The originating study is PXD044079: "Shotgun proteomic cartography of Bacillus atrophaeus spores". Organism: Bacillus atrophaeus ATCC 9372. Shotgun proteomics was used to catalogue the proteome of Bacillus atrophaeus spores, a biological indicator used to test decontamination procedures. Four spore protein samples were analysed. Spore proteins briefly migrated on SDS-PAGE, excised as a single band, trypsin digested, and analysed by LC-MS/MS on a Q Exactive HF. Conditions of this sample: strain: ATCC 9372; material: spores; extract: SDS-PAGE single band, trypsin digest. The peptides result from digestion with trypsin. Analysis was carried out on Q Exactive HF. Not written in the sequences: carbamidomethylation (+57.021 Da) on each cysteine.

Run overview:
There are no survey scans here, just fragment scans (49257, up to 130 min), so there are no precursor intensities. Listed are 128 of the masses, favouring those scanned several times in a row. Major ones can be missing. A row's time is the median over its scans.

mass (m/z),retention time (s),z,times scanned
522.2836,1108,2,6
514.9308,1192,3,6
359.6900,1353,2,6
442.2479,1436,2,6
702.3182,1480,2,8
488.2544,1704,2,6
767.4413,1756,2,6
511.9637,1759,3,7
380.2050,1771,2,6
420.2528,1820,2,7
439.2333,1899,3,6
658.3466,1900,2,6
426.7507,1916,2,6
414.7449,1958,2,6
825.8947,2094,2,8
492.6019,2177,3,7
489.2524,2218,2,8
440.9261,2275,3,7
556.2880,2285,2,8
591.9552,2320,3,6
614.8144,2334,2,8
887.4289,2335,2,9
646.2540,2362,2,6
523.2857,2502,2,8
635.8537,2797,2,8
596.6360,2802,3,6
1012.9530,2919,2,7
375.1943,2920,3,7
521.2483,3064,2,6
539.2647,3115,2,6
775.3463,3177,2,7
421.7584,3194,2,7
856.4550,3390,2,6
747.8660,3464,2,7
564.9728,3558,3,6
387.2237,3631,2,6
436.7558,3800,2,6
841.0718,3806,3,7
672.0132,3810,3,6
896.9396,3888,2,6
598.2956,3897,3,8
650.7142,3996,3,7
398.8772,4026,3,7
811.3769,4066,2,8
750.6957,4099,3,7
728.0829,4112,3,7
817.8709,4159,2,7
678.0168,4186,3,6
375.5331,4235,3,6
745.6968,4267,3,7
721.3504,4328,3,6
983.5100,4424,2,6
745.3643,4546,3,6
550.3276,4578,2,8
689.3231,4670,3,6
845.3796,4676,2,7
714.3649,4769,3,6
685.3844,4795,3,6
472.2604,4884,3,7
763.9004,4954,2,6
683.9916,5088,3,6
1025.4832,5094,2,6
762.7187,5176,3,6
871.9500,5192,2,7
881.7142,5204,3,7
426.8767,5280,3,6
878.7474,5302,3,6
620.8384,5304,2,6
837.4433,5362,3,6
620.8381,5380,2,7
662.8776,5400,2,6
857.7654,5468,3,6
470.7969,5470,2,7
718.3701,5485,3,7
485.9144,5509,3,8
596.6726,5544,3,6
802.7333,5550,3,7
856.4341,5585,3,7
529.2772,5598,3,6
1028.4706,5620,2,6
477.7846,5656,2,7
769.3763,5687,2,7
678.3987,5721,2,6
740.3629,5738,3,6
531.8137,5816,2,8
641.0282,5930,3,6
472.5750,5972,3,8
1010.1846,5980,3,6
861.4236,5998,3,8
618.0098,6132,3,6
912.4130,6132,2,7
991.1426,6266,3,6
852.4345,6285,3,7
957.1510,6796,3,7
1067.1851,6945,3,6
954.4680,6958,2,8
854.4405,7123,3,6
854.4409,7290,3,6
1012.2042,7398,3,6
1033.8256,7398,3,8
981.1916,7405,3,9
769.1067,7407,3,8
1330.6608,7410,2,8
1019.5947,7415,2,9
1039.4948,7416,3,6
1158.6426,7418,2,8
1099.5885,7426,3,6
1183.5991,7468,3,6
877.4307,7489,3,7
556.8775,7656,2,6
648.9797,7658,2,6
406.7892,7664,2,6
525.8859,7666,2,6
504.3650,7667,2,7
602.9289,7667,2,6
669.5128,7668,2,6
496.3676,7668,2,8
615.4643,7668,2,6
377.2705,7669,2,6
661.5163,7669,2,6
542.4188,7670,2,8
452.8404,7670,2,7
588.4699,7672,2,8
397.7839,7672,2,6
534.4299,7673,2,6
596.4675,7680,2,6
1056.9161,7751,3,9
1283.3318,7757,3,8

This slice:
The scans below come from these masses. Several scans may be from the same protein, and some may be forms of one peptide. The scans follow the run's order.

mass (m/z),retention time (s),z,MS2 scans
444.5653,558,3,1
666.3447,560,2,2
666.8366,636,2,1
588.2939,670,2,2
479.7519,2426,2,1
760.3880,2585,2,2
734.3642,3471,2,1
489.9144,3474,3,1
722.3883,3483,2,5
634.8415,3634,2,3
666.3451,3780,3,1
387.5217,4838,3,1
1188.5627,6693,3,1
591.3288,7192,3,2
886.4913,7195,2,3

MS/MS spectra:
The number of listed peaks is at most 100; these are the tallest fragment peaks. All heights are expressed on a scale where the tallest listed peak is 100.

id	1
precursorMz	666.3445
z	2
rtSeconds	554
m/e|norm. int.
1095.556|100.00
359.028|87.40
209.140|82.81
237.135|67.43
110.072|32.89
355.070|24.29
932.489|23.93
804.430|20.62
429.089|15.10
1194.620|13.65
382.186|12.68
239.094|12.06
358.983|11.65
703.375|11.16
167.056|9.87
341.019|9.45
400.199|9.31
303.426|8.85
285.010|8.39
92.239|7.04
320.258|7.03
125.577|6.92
Putative peptide: HVYQTGTANGKR (0.90)
Identified fragments: 804.430 = y8; 932.489 = y9; 1095.556 = y10; 1194.620 = y11; 237.135 = b2; 400.199 = b3; 382.186 = b3-H2O; 209.140 = a2; 110.072 = immonium H

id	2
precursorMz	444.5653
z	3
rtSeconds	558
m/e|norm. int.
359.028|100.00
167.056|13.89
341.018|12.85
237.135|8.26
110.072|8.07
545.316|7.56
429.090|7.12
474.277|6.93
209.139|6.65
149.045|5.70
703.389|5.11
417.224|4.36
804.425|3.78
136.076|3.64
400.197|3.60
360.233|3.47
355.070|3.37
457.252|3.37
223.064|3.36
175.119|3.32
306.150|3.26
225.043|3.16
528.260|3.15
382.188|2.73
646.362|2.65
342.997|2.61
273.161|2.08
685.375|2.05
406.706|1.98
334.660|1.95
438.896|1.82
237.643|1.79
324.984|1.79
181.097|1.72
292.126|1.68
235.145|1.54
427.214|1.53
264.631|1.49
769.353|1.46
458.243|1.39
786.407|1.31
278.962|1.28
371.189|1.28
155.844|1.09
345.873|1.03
The same neutral mass as scan 1, at another charge and at about the same time. Shared peaks include scan 1's b2, b3 and y8.
Putative peptide: HVYQTGTANGKR (0.99)
Identified fragments: 175.119 = y1; 360.233 = y3; 474.277 = y4; 237.643 = y4++; 545.316 = y5; 273.161 = y5++; 646.362 = y6; 703.389 = y7; 804.425 = y8; 237.135 = b2; 400.197 = b3; 528.260 = b4; 264.631 = b4++; 457.252 = y4-NH3; 685.375 = y7-H2O; 382.188 = b3-H2O; 306.150 = b5-H2O++; 334.660 = b6-H2O++; 209.139 = a2; 110.072 = immonium H; 136.076 = immonium Y

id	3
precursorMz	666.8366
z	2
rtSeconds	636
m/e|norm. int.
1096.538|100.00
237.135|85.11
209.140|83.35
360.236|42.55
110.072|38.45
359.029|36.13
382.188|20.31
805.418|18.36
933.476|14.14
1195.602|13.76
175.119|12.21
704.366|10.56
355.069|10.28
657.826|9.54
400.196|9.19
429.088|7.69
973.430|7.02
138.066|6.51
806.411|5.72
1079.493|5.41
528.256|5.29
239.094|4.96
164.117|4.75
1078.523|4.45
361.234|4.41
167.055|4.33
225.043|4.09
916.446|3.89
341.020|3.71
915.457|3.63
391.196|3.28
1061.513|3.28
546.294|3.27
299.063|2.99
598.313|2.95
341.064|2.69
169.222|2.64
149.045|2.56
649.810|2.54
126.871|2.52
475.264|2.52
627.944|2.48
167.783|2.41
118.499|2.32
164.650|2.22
Compared with scan 1, the neutral mass is about 0.98 Da heavier. The peaks in common include scan 1's b2 and b3. Shifted by that mass: that scan's y8 to 805.418, y9 to 933.476, y10 to 1096.538, y11 to 1195.602.
Putative peptide: HVYQTGTAN[Deamidated]GKR (0.99)
Identified fragments: 175.119 = y1; 360.236 = y3; 475.264 = y4; 546.294 = y5; 704.366 = y7; 805.418 = y8; 933.476 = y9; 1096.538 = y10; 1195.602 = y11; 598.313 = y11++; 237.135 = b2; 400.196 = b3; 528.256 = b4; 973.430 = b9; 915.457 = y9-H2O; 916.446 = y9-NH3; 1078.523 = y10-H2O; 382.188 = b3-H2O; 209.140 = a2; 657.826 = parent-H2O++; 391.196 = int. VYQ; 110.072 = immonium H

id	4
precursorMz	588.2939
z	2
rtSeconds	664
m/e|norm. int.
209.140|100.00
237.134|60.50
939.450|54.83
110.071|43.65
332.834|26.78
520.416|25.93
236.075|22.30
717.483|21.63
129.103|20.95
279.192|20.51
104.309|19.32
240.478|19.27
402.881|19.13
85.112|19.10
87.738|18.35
Putative peptide: HVYQTGTANGK (0.60)
Identified fragments: 939.450 = y9; 237.134 = b2; 129.103 = y1-H2O; 209.140 = a2; 110.071 = immonium H

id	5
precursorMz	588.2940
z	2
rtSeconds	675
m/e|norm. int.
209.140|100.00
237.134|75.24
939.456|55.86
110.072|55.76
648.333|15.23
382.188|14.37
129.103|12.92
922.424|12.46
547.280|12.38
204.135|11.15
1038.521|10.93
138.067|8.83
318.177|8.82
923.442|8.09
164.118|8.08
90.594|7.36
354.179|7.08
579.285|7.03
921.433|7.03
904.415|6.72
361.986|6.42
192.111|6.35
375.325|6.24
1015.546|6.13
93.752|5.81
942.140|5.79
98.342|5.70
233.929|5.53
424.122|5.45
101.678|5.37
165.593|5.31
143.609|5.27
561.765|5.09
Against scan 2, this peptide measures about 156.10 Da lighter. Recurring here: that scan's b2. Moved by the same mass: that scan's y3 to 204.135 (y2 here), y4 to 318.177 (y3 here), y7 to 547.280 (y6 here), y8 to 648.333 (y7 here).
Putative peptide: HVYQTGTANGK (0.99)
Identified fragments: 204.135 = y2; 318.177 = y3; 547.280 = y6; 648.333 = y7; 939.456 = y9; 1038.521 = y10; 237.134 = b2; 129.103 = y1-H2O; 922.424 = y9-NH3; 382.188 = b3-H2O; 209.140 = a2; 579.285 = parent-H2O++; 110.072 = immonium H

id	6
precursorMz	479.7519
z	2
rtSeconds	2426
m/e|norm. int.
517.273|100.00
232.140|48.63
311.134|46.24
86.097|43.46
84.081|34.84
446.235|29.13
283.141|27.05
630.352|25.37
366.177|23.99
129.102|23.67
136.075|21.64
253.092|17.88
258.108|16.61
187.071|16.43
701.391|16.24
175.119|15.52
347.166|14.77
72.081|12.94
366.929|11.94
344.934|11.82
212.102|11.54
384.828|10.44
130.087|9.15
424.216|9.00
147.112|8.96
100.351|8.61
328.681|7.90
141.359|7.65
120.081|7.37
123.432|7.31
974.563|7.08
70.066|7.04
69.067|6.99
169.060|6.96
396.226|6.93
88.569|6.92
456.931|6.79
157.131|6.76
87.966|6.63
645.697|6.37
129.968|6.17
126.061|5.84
Putative peptide: EGAALAVDGR (0.99)
Identified fragments: 175.119 = y1; 232.140 = y2; 347.166 = y3; 446.235 = y4; 517.273 = y5; 630.352 = y6; 701.391 = y7; 187.071 = b2; 258.108 = b3; 169.060 = b2-H2O; 311.134 = b4-H2O; 424.216 = b5-H2O; 72.081 = immonium V; 86.097 = immonium L/I

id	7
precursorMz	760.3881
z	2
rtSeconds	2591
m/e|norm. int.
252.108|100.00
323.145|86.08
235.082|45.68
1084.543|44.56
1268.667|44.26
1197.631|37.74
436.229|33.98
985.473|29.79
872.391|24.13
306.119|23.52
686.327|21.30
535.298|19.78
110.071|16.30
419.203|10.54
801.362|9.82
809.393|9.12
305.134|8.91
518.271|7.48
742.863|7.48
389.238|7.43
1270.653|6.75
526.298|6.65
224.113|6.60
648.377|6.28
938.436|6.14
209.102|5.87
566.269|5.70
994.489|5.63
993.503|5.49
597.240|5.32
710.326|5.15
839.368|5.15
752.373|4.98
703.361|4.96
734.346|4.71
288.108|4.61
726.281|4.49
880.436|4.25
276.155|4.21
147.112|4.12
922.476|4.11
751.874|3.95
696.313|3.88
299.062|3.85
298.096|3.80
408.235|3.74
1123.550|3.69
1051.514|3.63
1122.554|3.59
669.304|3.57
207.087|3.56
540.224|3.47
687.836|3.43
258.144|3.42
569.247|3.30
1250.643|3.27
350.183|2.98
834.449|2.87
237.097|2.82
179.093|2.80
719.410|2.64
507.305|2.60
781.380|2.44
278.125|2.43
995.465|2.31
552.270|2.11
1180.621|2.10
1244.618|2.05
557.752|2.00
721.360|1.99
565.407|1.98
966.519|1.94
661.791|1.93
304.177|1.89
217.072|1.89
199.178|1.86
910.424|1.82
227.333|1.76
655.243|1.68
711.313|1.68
Putative peptide: NHAIVLADCHLEK (0.99)
Identified fragments: 147.112 = y1; 276.155 = y2; 389.238 = y3; 526.298 = y4; 686.327 = y5; 801.362 = y6; 872.391 = y7; 985.473 = y8; 1084.543 = y9; 1197.631 = y10; 1268.667 = y11; 703.361 = y12++; 252.108 = b2; 323.145 = b3; 436.229 = b4; 535.298 = b5; 648.377 = b6; 719.410 = b7; 834.449 = b8; 566.269 = b10++; 1244.618 = b11; 258.144 = y2-H2O; 669.304 = y5-NH3; 1250.643 = y11-H2O; 235.082 = b2-NH3; 305.134 = b3-H2O; 306.119 = b3-NH3; 419.203 = b4-NH3; 518.271 = b5-NH3; 557.752 = b10-NH3++; 224.113 = a2; 408.235 = a4; 507.305 = a5; 751.874 = parent-NH3++; 209.102 = int. HA; 298.096 = int. CH; 540.224 = int. CHLE; 110.071 = immonium H; 752.373 = parent-NH3++ isotope

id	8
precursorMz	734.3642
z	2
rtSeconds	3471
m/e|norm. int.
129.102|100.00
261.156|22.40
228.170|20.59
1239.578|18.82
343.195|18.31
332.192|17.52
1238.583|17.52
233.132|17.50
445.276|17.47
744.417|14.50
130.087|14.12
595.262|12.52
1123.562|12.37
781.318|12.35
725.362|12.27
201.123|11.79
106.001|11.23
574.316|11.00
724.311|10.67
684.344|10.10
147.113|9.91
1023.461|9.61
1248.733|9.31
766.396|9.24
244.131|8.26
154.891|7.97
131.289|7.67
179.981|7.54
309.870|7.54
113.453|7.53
Putative peptide: VKDIDEGIELANK and an aluminium ion in place of three protons (+23.958 Da), position not fixed by the fragments (0.90)
Identified fragments: 147.113 = y1; 261.156 = y2; 332.192 = y3; 445.276 = y4; 574.316 = y5; 744.417 = y7; 228.170 = b2; 343.195 = b3; 595.262 = b5; 724.311 = b6; 781.318 = b7; 1023.461 = b9; 129.102 = y1-H2O; 130.087 = y1-NH3; 244.131 = y2-NH3; 725.362 = parent-H2O++

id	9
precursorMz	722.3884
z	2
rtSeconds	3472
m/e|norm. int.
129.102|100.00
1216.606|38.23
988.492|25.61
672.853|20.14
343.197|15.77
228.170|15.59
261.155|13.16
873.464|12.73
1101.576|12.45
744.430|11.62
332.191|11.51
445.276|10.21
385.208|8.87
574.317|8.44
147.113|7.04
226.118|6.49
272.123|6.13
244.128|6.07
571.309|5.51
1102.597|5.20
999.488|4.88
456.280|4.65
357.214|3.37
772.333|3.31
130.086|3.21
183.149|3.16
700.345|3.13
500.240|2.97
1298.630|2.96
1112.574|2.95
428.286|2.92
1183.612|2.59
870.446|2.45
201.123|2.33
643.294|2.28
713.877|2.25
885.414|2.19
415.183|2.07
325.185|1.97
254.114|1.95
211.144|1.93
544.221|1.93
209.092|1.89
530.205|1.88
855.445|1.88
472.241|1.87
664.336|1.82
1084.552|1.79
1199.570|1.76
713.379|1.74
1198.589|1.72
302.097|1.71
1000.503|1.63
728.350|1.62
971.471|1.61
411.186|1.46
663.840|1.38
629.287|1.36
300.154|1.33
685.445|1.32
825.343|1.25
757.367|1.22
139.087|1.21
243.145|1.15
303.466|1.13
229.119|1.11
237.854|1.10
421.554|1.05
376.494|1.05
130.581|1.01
Against scan 8, this peptide measures about 23.95 Da lighter. The peaks in common include scan 8's b2, b3, y1, y2, y3, y4, y5 and y7. Moved by the same mass: that scan's b5 to 571.309, b6 to 700.345, b7 to 757.367, b9 to 999.488.
Putative peptide: VKDIDEGIELANK (0.99)
Identified fragments: 147.113 = y1; 261.155 = y2; 332.191 = y3; 445.276 = y4; 574.317 = y5; 744.430 = y7; 873.464 = y8; 988.492 = y9; 1101.576 = y10; 1216.606 = y11; 672.853 = y12++; 228.170 = b2; 343.197 = b3; 456.280 = b4; 571.309 = b5; 700.345 = b6; 757.367 = b7; 870.446 = b8; 999.488 = b9; 1112.574 = b10; 1183.612 = b11; 129.102 = y1-H2O; 130.086 = y1-NH3; 243.145 = y2-H2O; 244.128 = y2-NH3; 971.471 = y9-NH3; 1084.552 = y10-NH3; 1198.589 = y11-H2O; 1199.570 = y11-NH3; 664.336 = y12-NH3++; 211.144 = b2-NH3; 325.185 = b3-H2O; 428.286 = a4; 713.379 = parent-H2O++; 713.877 = parent-NH3++; 201.123 = int. DI-CO; 229.119 = int. DI; 300.154 = int. EGI; 302.097 = int. DEG; 357.214 = int. KDI; 415.183 = int. IDEG; 472.241 = int. KDID

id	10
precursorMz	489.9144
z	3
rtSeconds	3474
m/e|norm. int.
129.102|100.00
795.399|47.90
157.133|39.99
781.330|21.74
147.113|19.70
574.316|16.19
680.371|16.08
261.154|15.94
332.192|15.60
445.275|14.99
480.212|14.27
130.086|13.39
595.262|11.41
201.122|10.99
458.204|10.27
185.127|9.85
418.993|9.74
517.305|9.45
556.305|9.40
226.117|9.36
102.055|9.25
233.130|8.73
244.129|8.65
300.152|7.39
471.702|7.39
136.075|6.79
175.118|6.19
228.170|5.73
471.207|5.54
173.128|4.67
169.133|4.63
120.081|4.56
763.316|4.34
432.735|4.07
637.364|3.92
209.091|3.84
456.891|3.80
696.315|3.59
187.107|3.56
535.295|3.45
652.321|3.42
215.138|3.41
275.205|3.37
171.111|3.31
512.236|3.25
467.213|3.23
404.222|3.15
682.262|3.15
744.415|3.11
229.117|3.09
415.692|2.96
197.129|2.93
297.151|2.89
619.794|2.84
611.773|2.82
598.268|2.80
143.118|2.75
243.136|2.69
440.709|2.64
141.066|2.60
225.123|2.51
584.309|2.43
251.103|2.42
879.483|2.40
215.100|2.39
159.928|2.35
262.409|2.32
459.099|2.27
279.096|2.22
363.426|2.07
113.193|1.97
Same neutral mass as scan 8, in a different charge state and at about the same time. A modification may sit on another residue here, which would move the fragments between the two sites. Shared peaks include that scan's b5, b7, y1, y2, y3, y4, y5 and y7.
Putative peptide: VKDIDEGIELANK with an aluminium ion in place of three protons (+23.958 Da) (unlocalised) (0.90)
Identified fragments: 147.113 = y1; 261.154 = y2; 332.192 = y3; 445.275 = y4; 574.316 = y5; 744.415 = y7; 456.891 = y12+++; 228.170 = b2; 595.262 = b5; 781.330 = b7; 512.236 = b9++; 129.102 = y1-H2O; 130.086 = y1-NH3; 244.129 = y2-NH3; 556.305 = y5-H2O; 611.773 = y11-H2O++; 763.316 = b7-H2O; 300.152 = int. EGI; 102.055 = immonium E

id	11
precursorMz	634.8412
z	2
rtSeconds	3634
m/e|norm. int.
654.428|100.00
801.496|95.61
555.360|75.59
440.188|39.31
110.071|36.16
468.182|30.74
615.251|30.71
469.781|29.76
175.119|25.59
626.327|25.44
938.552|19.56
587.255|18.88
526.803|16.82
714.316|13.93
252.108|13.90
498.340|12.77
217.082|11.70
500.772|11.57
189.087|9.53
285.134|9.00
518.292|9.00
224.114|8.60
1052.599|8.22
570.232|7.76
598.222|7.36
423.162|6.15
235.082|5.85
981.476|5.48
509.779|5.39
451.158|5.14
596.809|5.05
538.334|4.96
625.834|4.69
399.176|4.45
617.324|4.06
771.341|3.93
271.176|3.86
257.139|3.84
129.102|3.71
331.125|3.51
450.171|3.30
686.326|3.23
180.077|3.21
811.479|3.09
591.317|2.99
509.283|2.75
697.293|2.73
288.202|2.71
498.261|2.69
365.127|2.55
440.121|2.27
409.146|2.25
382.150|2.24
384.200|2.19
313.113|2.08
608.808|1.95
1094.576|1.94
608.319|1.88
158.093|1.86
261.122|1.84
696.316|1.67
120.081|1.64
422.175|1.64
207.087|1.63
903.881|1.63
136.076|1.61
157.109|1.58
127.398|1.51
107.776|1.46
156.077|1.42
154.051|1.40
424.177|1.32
Putative peptide: SENHFVGPLIR (0.99)
Identified fragments: 175.119 = y1; 288.202 = y2; 498.340 = y4; 555.360 = y5; 654.428 = y6; 801.496 = y7; 938.552 = y8; 469.781 = y8++; 1052.599 = y9; 526.803 = y9++; 217.082 = b2; 331.125 = b3; 468.182 = b4; 615.251 = b5; 714.316 = b6; 771.341 = b7; 981.476 = b9; 157.109 = y1-H2O; 158.093 = y1-NH3; 271.176 = y2-NH3; 538.334 = y5-NH3; 518.292 = y9-NH3++; 313.113 = b3-H2O; 450.171 = b4-H2O; 451.158 = b4-NH3; 598.222 = b5-NH3; 697.293 = b6-NH3; 189.087 = a2; 440.188 = a4; 587.255 = a5; 686.326 = a6; 625.834 = parent-H2O++; 626.327 = parent-NH3++; 224.114 = int. NH-CO; 252.108 = int. NH; 257.139 = int. HF-CO; 285.134 = int. HF; 384.200 = int. HFV; 399.176 = int. NHF; 110.071 = immonium H; 120.081 = immonium F

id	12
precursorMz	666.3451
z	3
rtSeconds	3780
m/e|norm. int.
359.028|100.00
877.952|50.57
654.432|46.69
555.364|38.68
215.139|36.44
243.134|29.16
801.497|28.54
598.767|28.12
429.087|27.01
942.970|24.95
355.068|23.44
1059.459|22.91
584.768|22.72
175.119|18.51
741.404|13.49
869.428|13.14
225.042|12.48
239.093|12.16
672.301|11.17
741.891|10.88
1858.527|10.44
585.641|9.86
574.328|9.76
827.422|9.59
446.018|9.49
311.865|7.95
Compared with scan 11, the neutral mass is about 728.35 Da heavier. Shared peaks include that scan's y1, y5, y6 and y7. Shifted by that mass: that scan's b3 to 1059.459 (b10 here).
Putative peptide: LETGDGRSENHFVGPLIR (0.90)
Identified fragments: 175.119 = y1; 555.364 = y5; 654.432 = y6; 801.497 = y7; 741.404 = y13++; 827.422 = y15++; 877.952 = y16++; 243.134 = b2; 1059.459 = b10; 598.767 = b11++; 672.301 = b12++; 869.428 = y16-NH3++; 215.139 = a2

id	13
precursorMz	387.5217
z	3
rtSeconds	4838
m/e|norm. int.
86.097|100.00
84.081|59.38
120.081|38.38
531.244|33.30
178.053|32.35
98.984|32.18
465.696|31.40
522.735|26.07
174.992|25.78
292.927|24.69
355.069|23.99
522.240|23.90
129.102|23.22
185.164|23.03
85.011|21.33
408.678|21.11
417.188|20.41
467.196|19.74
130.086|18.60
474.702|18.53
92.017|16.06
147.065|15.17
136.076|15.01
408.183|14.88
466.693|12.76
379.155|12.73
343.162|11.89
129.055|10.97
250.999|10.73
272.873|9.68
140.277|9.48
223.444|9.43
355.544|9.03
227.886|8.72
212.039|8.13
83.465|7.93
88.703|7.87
Putative peptide: VLDYIDSGIK with a calcium ion in place of two protons (+37.947 Da) (unlocalised) (0.35)
Identified fragments: 417.188 = y7++; 474.702 = y8++; 531.244 = y9++; 129.102 = y1-H2O; 130.086 = y1-NH3; 408.183 = y7-H2O++; 408.678 = y7-NH3++; 465.696 = y8-H2O++; 522.240 = y9-H2O++; 522.735 = y9-NH3++; 185.164 = a2; 84.081 = immonium K-NH3; 86.097 = immonium L/I; 136.076 = immonium Y

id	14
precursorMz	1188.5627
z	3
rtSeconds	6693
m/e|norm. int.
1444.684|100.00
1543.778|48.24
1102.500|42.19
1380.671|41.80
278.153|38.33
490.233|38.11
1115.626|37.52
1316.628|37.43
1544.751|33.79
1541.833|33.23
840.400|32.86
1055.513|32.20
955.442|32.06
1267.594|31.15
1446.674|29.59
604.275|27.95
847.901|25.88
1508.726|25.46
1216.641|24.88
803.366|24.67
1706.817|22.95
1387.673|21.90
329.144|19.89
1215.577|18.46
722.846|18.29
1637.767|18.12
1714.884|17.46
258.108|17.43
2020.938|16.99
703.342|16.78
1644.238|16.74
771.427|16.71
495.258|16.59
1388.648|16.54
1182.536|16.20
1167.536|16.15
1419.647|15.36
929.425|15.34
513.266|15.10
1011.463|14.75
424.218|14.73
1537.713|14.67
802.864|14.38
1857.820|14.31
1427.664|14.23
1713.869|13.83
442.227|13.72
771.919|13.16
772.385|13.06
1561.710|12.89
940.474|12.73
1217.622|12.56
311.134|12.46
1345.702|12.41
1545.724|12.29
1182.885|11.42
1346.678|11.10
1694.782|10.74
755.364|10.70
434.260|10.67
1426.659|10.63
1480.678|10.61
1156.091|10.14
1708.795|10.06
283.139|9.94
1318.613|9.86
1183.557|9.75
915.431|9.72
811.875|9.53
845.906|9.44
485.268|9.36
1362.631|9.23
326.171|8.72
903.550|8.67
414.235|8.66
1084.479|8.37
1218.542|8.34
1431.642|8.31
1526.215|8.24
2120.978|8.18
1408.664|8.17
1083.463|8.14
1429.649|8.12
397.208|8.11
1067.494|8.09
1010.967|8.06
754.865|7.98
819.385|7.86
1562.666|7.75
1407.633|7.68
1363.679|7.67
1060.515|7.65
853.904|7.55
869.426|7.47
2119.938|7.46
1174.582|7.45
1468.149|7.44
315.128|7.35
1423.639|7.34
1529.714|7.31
Putative peptide: EGAALAVDGRDPDIQEGYYVGATIFDHVNPDMK (0.99)
Identified fragments: 278.153 = y2; 490.233 = y4; 604.275 = y5; 703.342 = y6; 840.400 = y7; 955.442 = y8; 1102.500 = y9; 1215.577 = y10; 1316.628 = y11; 1387.673 = y12; 1444.684 = y13; 722.846 = y13++; 1543.778 = y14; 772.385 = y14++; 1706.817 = y15; 853.904 = y15++; 1526.215 = y27++; 1561.710 = y28++; 258.108 = b3; 329.144 = b4; 442.227 = b5; 513.266 = b6; 940.474 = b10; 1055.513 = b11; 1267.594 = b13; 1380.671 = b14; 1508.726 = b15; 754.865 = b15++; 1637.767 = b16; 819.385 = b16++; 1694.782 = b17; 847.901 = b17++; 929.425 = b18++; 2020.938 = b19; 1010.967 = b19++; 1060.515 = b20++; 1362.631 = b26++; 1480.678 = b28++; 1537.713 = b29++; 1084.479 = y9-H2O; 1426.659 = y13-H2O; 1427.664 = y13-NH3; 1468.149 = y26-NH3++; 1708.795 = y32-H2O++; 311.134 = b4-H2O; 424.218 = b5-H2O; 495.258 = b6-H2O; 414.235 = a5; 485.268 = a6; 1182.536 = parent-H2O+++; 1182.885 = parent-NH3+++; 315.128 = int. QEG; 326.171 = int. PDI; 755.364 = b15++ isotope; 1011.463 = b19++ isotope

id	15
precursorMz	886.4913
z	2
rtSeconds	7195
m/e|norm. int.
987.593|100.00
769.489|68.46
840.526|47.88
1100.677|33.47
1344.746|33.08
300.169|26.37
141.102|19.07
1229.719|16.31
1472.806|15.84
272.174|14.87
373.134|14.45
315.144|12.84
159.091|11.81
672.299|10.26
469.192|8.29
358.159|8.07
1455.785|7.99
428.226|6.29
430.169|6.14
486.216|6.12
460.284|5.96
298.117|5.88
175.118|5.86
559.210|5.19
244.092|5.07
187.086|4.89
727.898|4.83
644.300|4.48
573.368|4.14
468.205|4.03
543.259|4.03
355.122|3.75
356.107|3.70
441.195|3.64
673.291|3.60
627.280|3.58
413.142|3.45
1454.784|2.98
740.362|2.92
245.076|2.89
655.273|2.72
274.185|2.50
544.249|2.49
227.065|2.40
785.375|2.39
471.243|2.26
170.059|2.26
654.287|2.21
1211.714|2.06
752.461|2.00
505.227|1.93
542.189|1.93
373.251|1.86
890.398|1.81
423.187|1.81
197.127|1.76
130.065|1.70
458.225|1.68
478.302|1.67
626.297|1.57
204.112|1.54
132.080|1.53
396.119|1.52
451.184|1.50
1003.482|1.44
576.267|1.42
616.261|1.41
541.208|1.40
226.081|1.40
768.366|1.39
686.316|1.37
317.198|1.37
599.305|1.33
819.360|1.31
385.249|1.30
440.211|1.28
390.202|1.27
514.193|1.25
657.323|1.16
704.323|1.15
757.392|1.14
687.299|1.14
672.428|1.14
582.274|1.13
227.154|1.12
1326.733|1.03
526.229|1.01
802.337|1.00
Putative peptide: IWQDEIFAPVLSVVR (0.99)
Identified fragments: 175.118 = y1; 274.185 = y2; 373.251 = y3; 460.284 = y4; 573.368 = y5; 769.489 = y7; 385.249 = y7++; 840.526 = y8; 987.593 = y9; 1100.677 = y10; 1229.719 = y11; 1344.746 = y12; 1472.806 = y13; 300.169 = b2; 428.226 = b3; 543.259 = b4; 672.299 = b5; 785.375 = b6; 1003.482 = b8; 752.461 = y7-NH3; 1211.714 = y11-H2O; 1326.733 = y12-H2O; 1454.784 = y13-H2O; 1455.785 = y13-NH3; 727.898 = y13-H2O++; 526.229 = b4-NH3; 654.287 = b5-H2O; 655.273 = b5-NH3; 272.174 = a2; 644.300 = a5; 197.127 = int. PV; 227.065 = int. DE-H2O; 244.092 = int. QD; 245.076 = int. DE; 315.144 = int. WQ; 355.122 = int. QDE-H2O; 358.159 = int. DEI; 373.134 = int. QDE; 390.202 = int. EIF; 430.169 = int. WQD; 486.216 = int. QDEI; 505.227 = int. DEIF; 559.210 = int. WQDE; 159.091 = immonium W

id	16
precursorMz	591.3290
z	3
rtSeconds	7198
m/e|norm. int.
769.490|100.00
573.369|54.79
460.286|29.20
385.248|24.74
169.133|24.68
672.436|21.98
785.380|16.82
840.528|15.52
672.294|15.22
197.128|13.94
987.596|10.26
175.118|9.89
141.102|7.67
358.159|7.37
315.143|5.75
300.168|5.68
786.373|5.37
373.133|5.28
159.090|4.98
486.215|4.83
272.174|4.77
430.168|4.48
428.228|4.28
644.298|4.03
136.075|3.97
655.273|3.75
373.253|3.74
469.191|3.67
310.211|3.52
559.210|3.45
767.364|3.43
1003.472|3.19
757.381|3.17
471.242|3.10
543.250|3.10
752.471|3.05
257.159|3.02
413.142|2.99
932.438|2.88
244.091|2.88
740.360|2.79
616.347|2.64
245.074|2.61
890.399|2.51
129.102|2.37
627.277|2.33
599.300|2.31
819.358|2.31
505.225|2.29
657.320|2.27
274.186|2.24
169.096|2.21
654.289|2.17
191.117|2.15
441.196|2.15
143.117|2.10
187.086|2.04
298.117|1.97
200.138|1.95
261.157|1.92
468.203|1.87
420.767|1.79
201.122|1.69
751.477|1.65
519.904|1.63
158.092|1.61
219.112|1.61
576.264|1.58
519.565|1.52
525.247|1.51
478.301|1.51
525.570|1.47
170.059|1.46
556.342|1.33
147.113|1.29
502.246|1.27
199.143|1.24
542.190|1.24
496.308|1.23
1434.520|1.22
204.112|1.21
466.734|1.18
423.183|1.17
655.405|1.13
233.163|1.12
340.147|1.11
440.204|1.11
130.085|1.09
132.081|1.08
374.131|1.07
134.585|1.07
The same neutral mass as scan 15, at another charge and at about the same time. Recurring here: that scan's y2, y3, y4, y5, y7, y7++, y8 and y9.
Putative peptide: IWQDEIFAPVLSVVR (0.99)
Identified fragments: 175.118 = y1; 274.186 = y2; 373.253 = y3; 460.286 = y4; 573.369 = y5; 672.436 = y6; 769.490 = y7; 385.248 = y7++; 840.528 = y8; 420.767 = y8++; 987.596 = y9; 300.168 = b2; 428.228 = b3; 543.250 = b4; 672.294 = b5; 785.380 = b6; 932.438 = b7; 1003.472 = b8; 158.092 = y1-NH3; 257.159 = y2-NH3; 556.342 = y5-NH3; 655.405 = y6-NH3; 751.477 = y7-H2O; 752.471 = y7-NH3; 525.247 = b4-H2O; 654.289 = b5-H2O; 655.273 = b5-NH3; 767.364 = b6-H2O; 272.174 = a2; 644.298 = a5; 757.381 = a6; 141.102 = int. AP-CO; 169.096 = int. AP; 169.133 = int. PV-CO; 191.117 = int. FA-CO; 197.128 = int. PV; 199.143 = int. VV; 201.122 = int. LS; 219.112 = int. FA; 233.163 = int. IF-CO; 244.091 = int. QD; 245.074 = int. DE; 261.157 = int. IF; 310.211 = int. PVL; 315.143 = int. WQ; 340.147 = int. DEI-H2O; 358.159 = int. DEI; 373.133 = int. QDE; 430.168 = int. WQD; 486.215 = int. QDEI; 496.308 = int. PVLSV; 505.225 = int. DEIF; 559.210 = int. WQDE; 159.090 = immonium W

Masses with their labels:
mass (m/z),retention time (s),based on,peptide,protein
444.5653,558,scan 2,HVYQTGTANGKR,iolA
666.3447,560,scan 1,HVYQTGTANGKR,iolA
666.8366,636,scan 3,HVYQTGTAN[Deamidated]GKR,iolA
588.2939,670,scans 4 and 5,HVYQTGTANGK,iolA
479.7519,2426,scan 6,EGAALAVDGR,iolA
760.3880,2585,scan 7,NHAIVLADCHLEK,iolA
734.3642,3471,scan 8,VKDIDEGIELANK with an aluminium ion in place of three protons (+23.958 Da) (unlocalised),iolA
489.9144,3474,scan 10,"VKDIDEGIELANK and an aluminium ion in place of three protons (+23.958 Da), position not fixed by the fragments",iolA
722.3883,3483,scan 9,VKDIDEGIELANK,iolA
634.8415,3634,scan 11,SENHFVGPLIR,iolA
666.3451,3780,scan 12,LETGDGRSENHFVGPLIR,iolA
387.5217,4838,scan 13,VLDYIDSGIK with a calcium ion in place of two protons (+37.947 Da) (unlocalised) (only a guess),"iolA, if the peptide is right"
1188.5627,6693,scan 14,EGAALAVDGRDPDIQEGYYVGATIFDHVNPDMK,iolA
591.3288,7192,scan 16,IWQDEIFAPVLSVVR,iolA
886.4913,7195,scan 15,IWQDEIFAPVLSVVR,iolA

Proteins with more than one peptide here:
- Scans 1, 2, 3, 5, 6, 7, 8, 9, 10, 11, 12, 14, 15 and 16: 9 peptides of Malonate-semialdehyde dehydrogenase (iolA, A0ABN3Z6U2). These scans cover residues 237-248, 257-269, 313-330 and 347-407 of its 484 residues. Scans 4 and 13 may belong here too.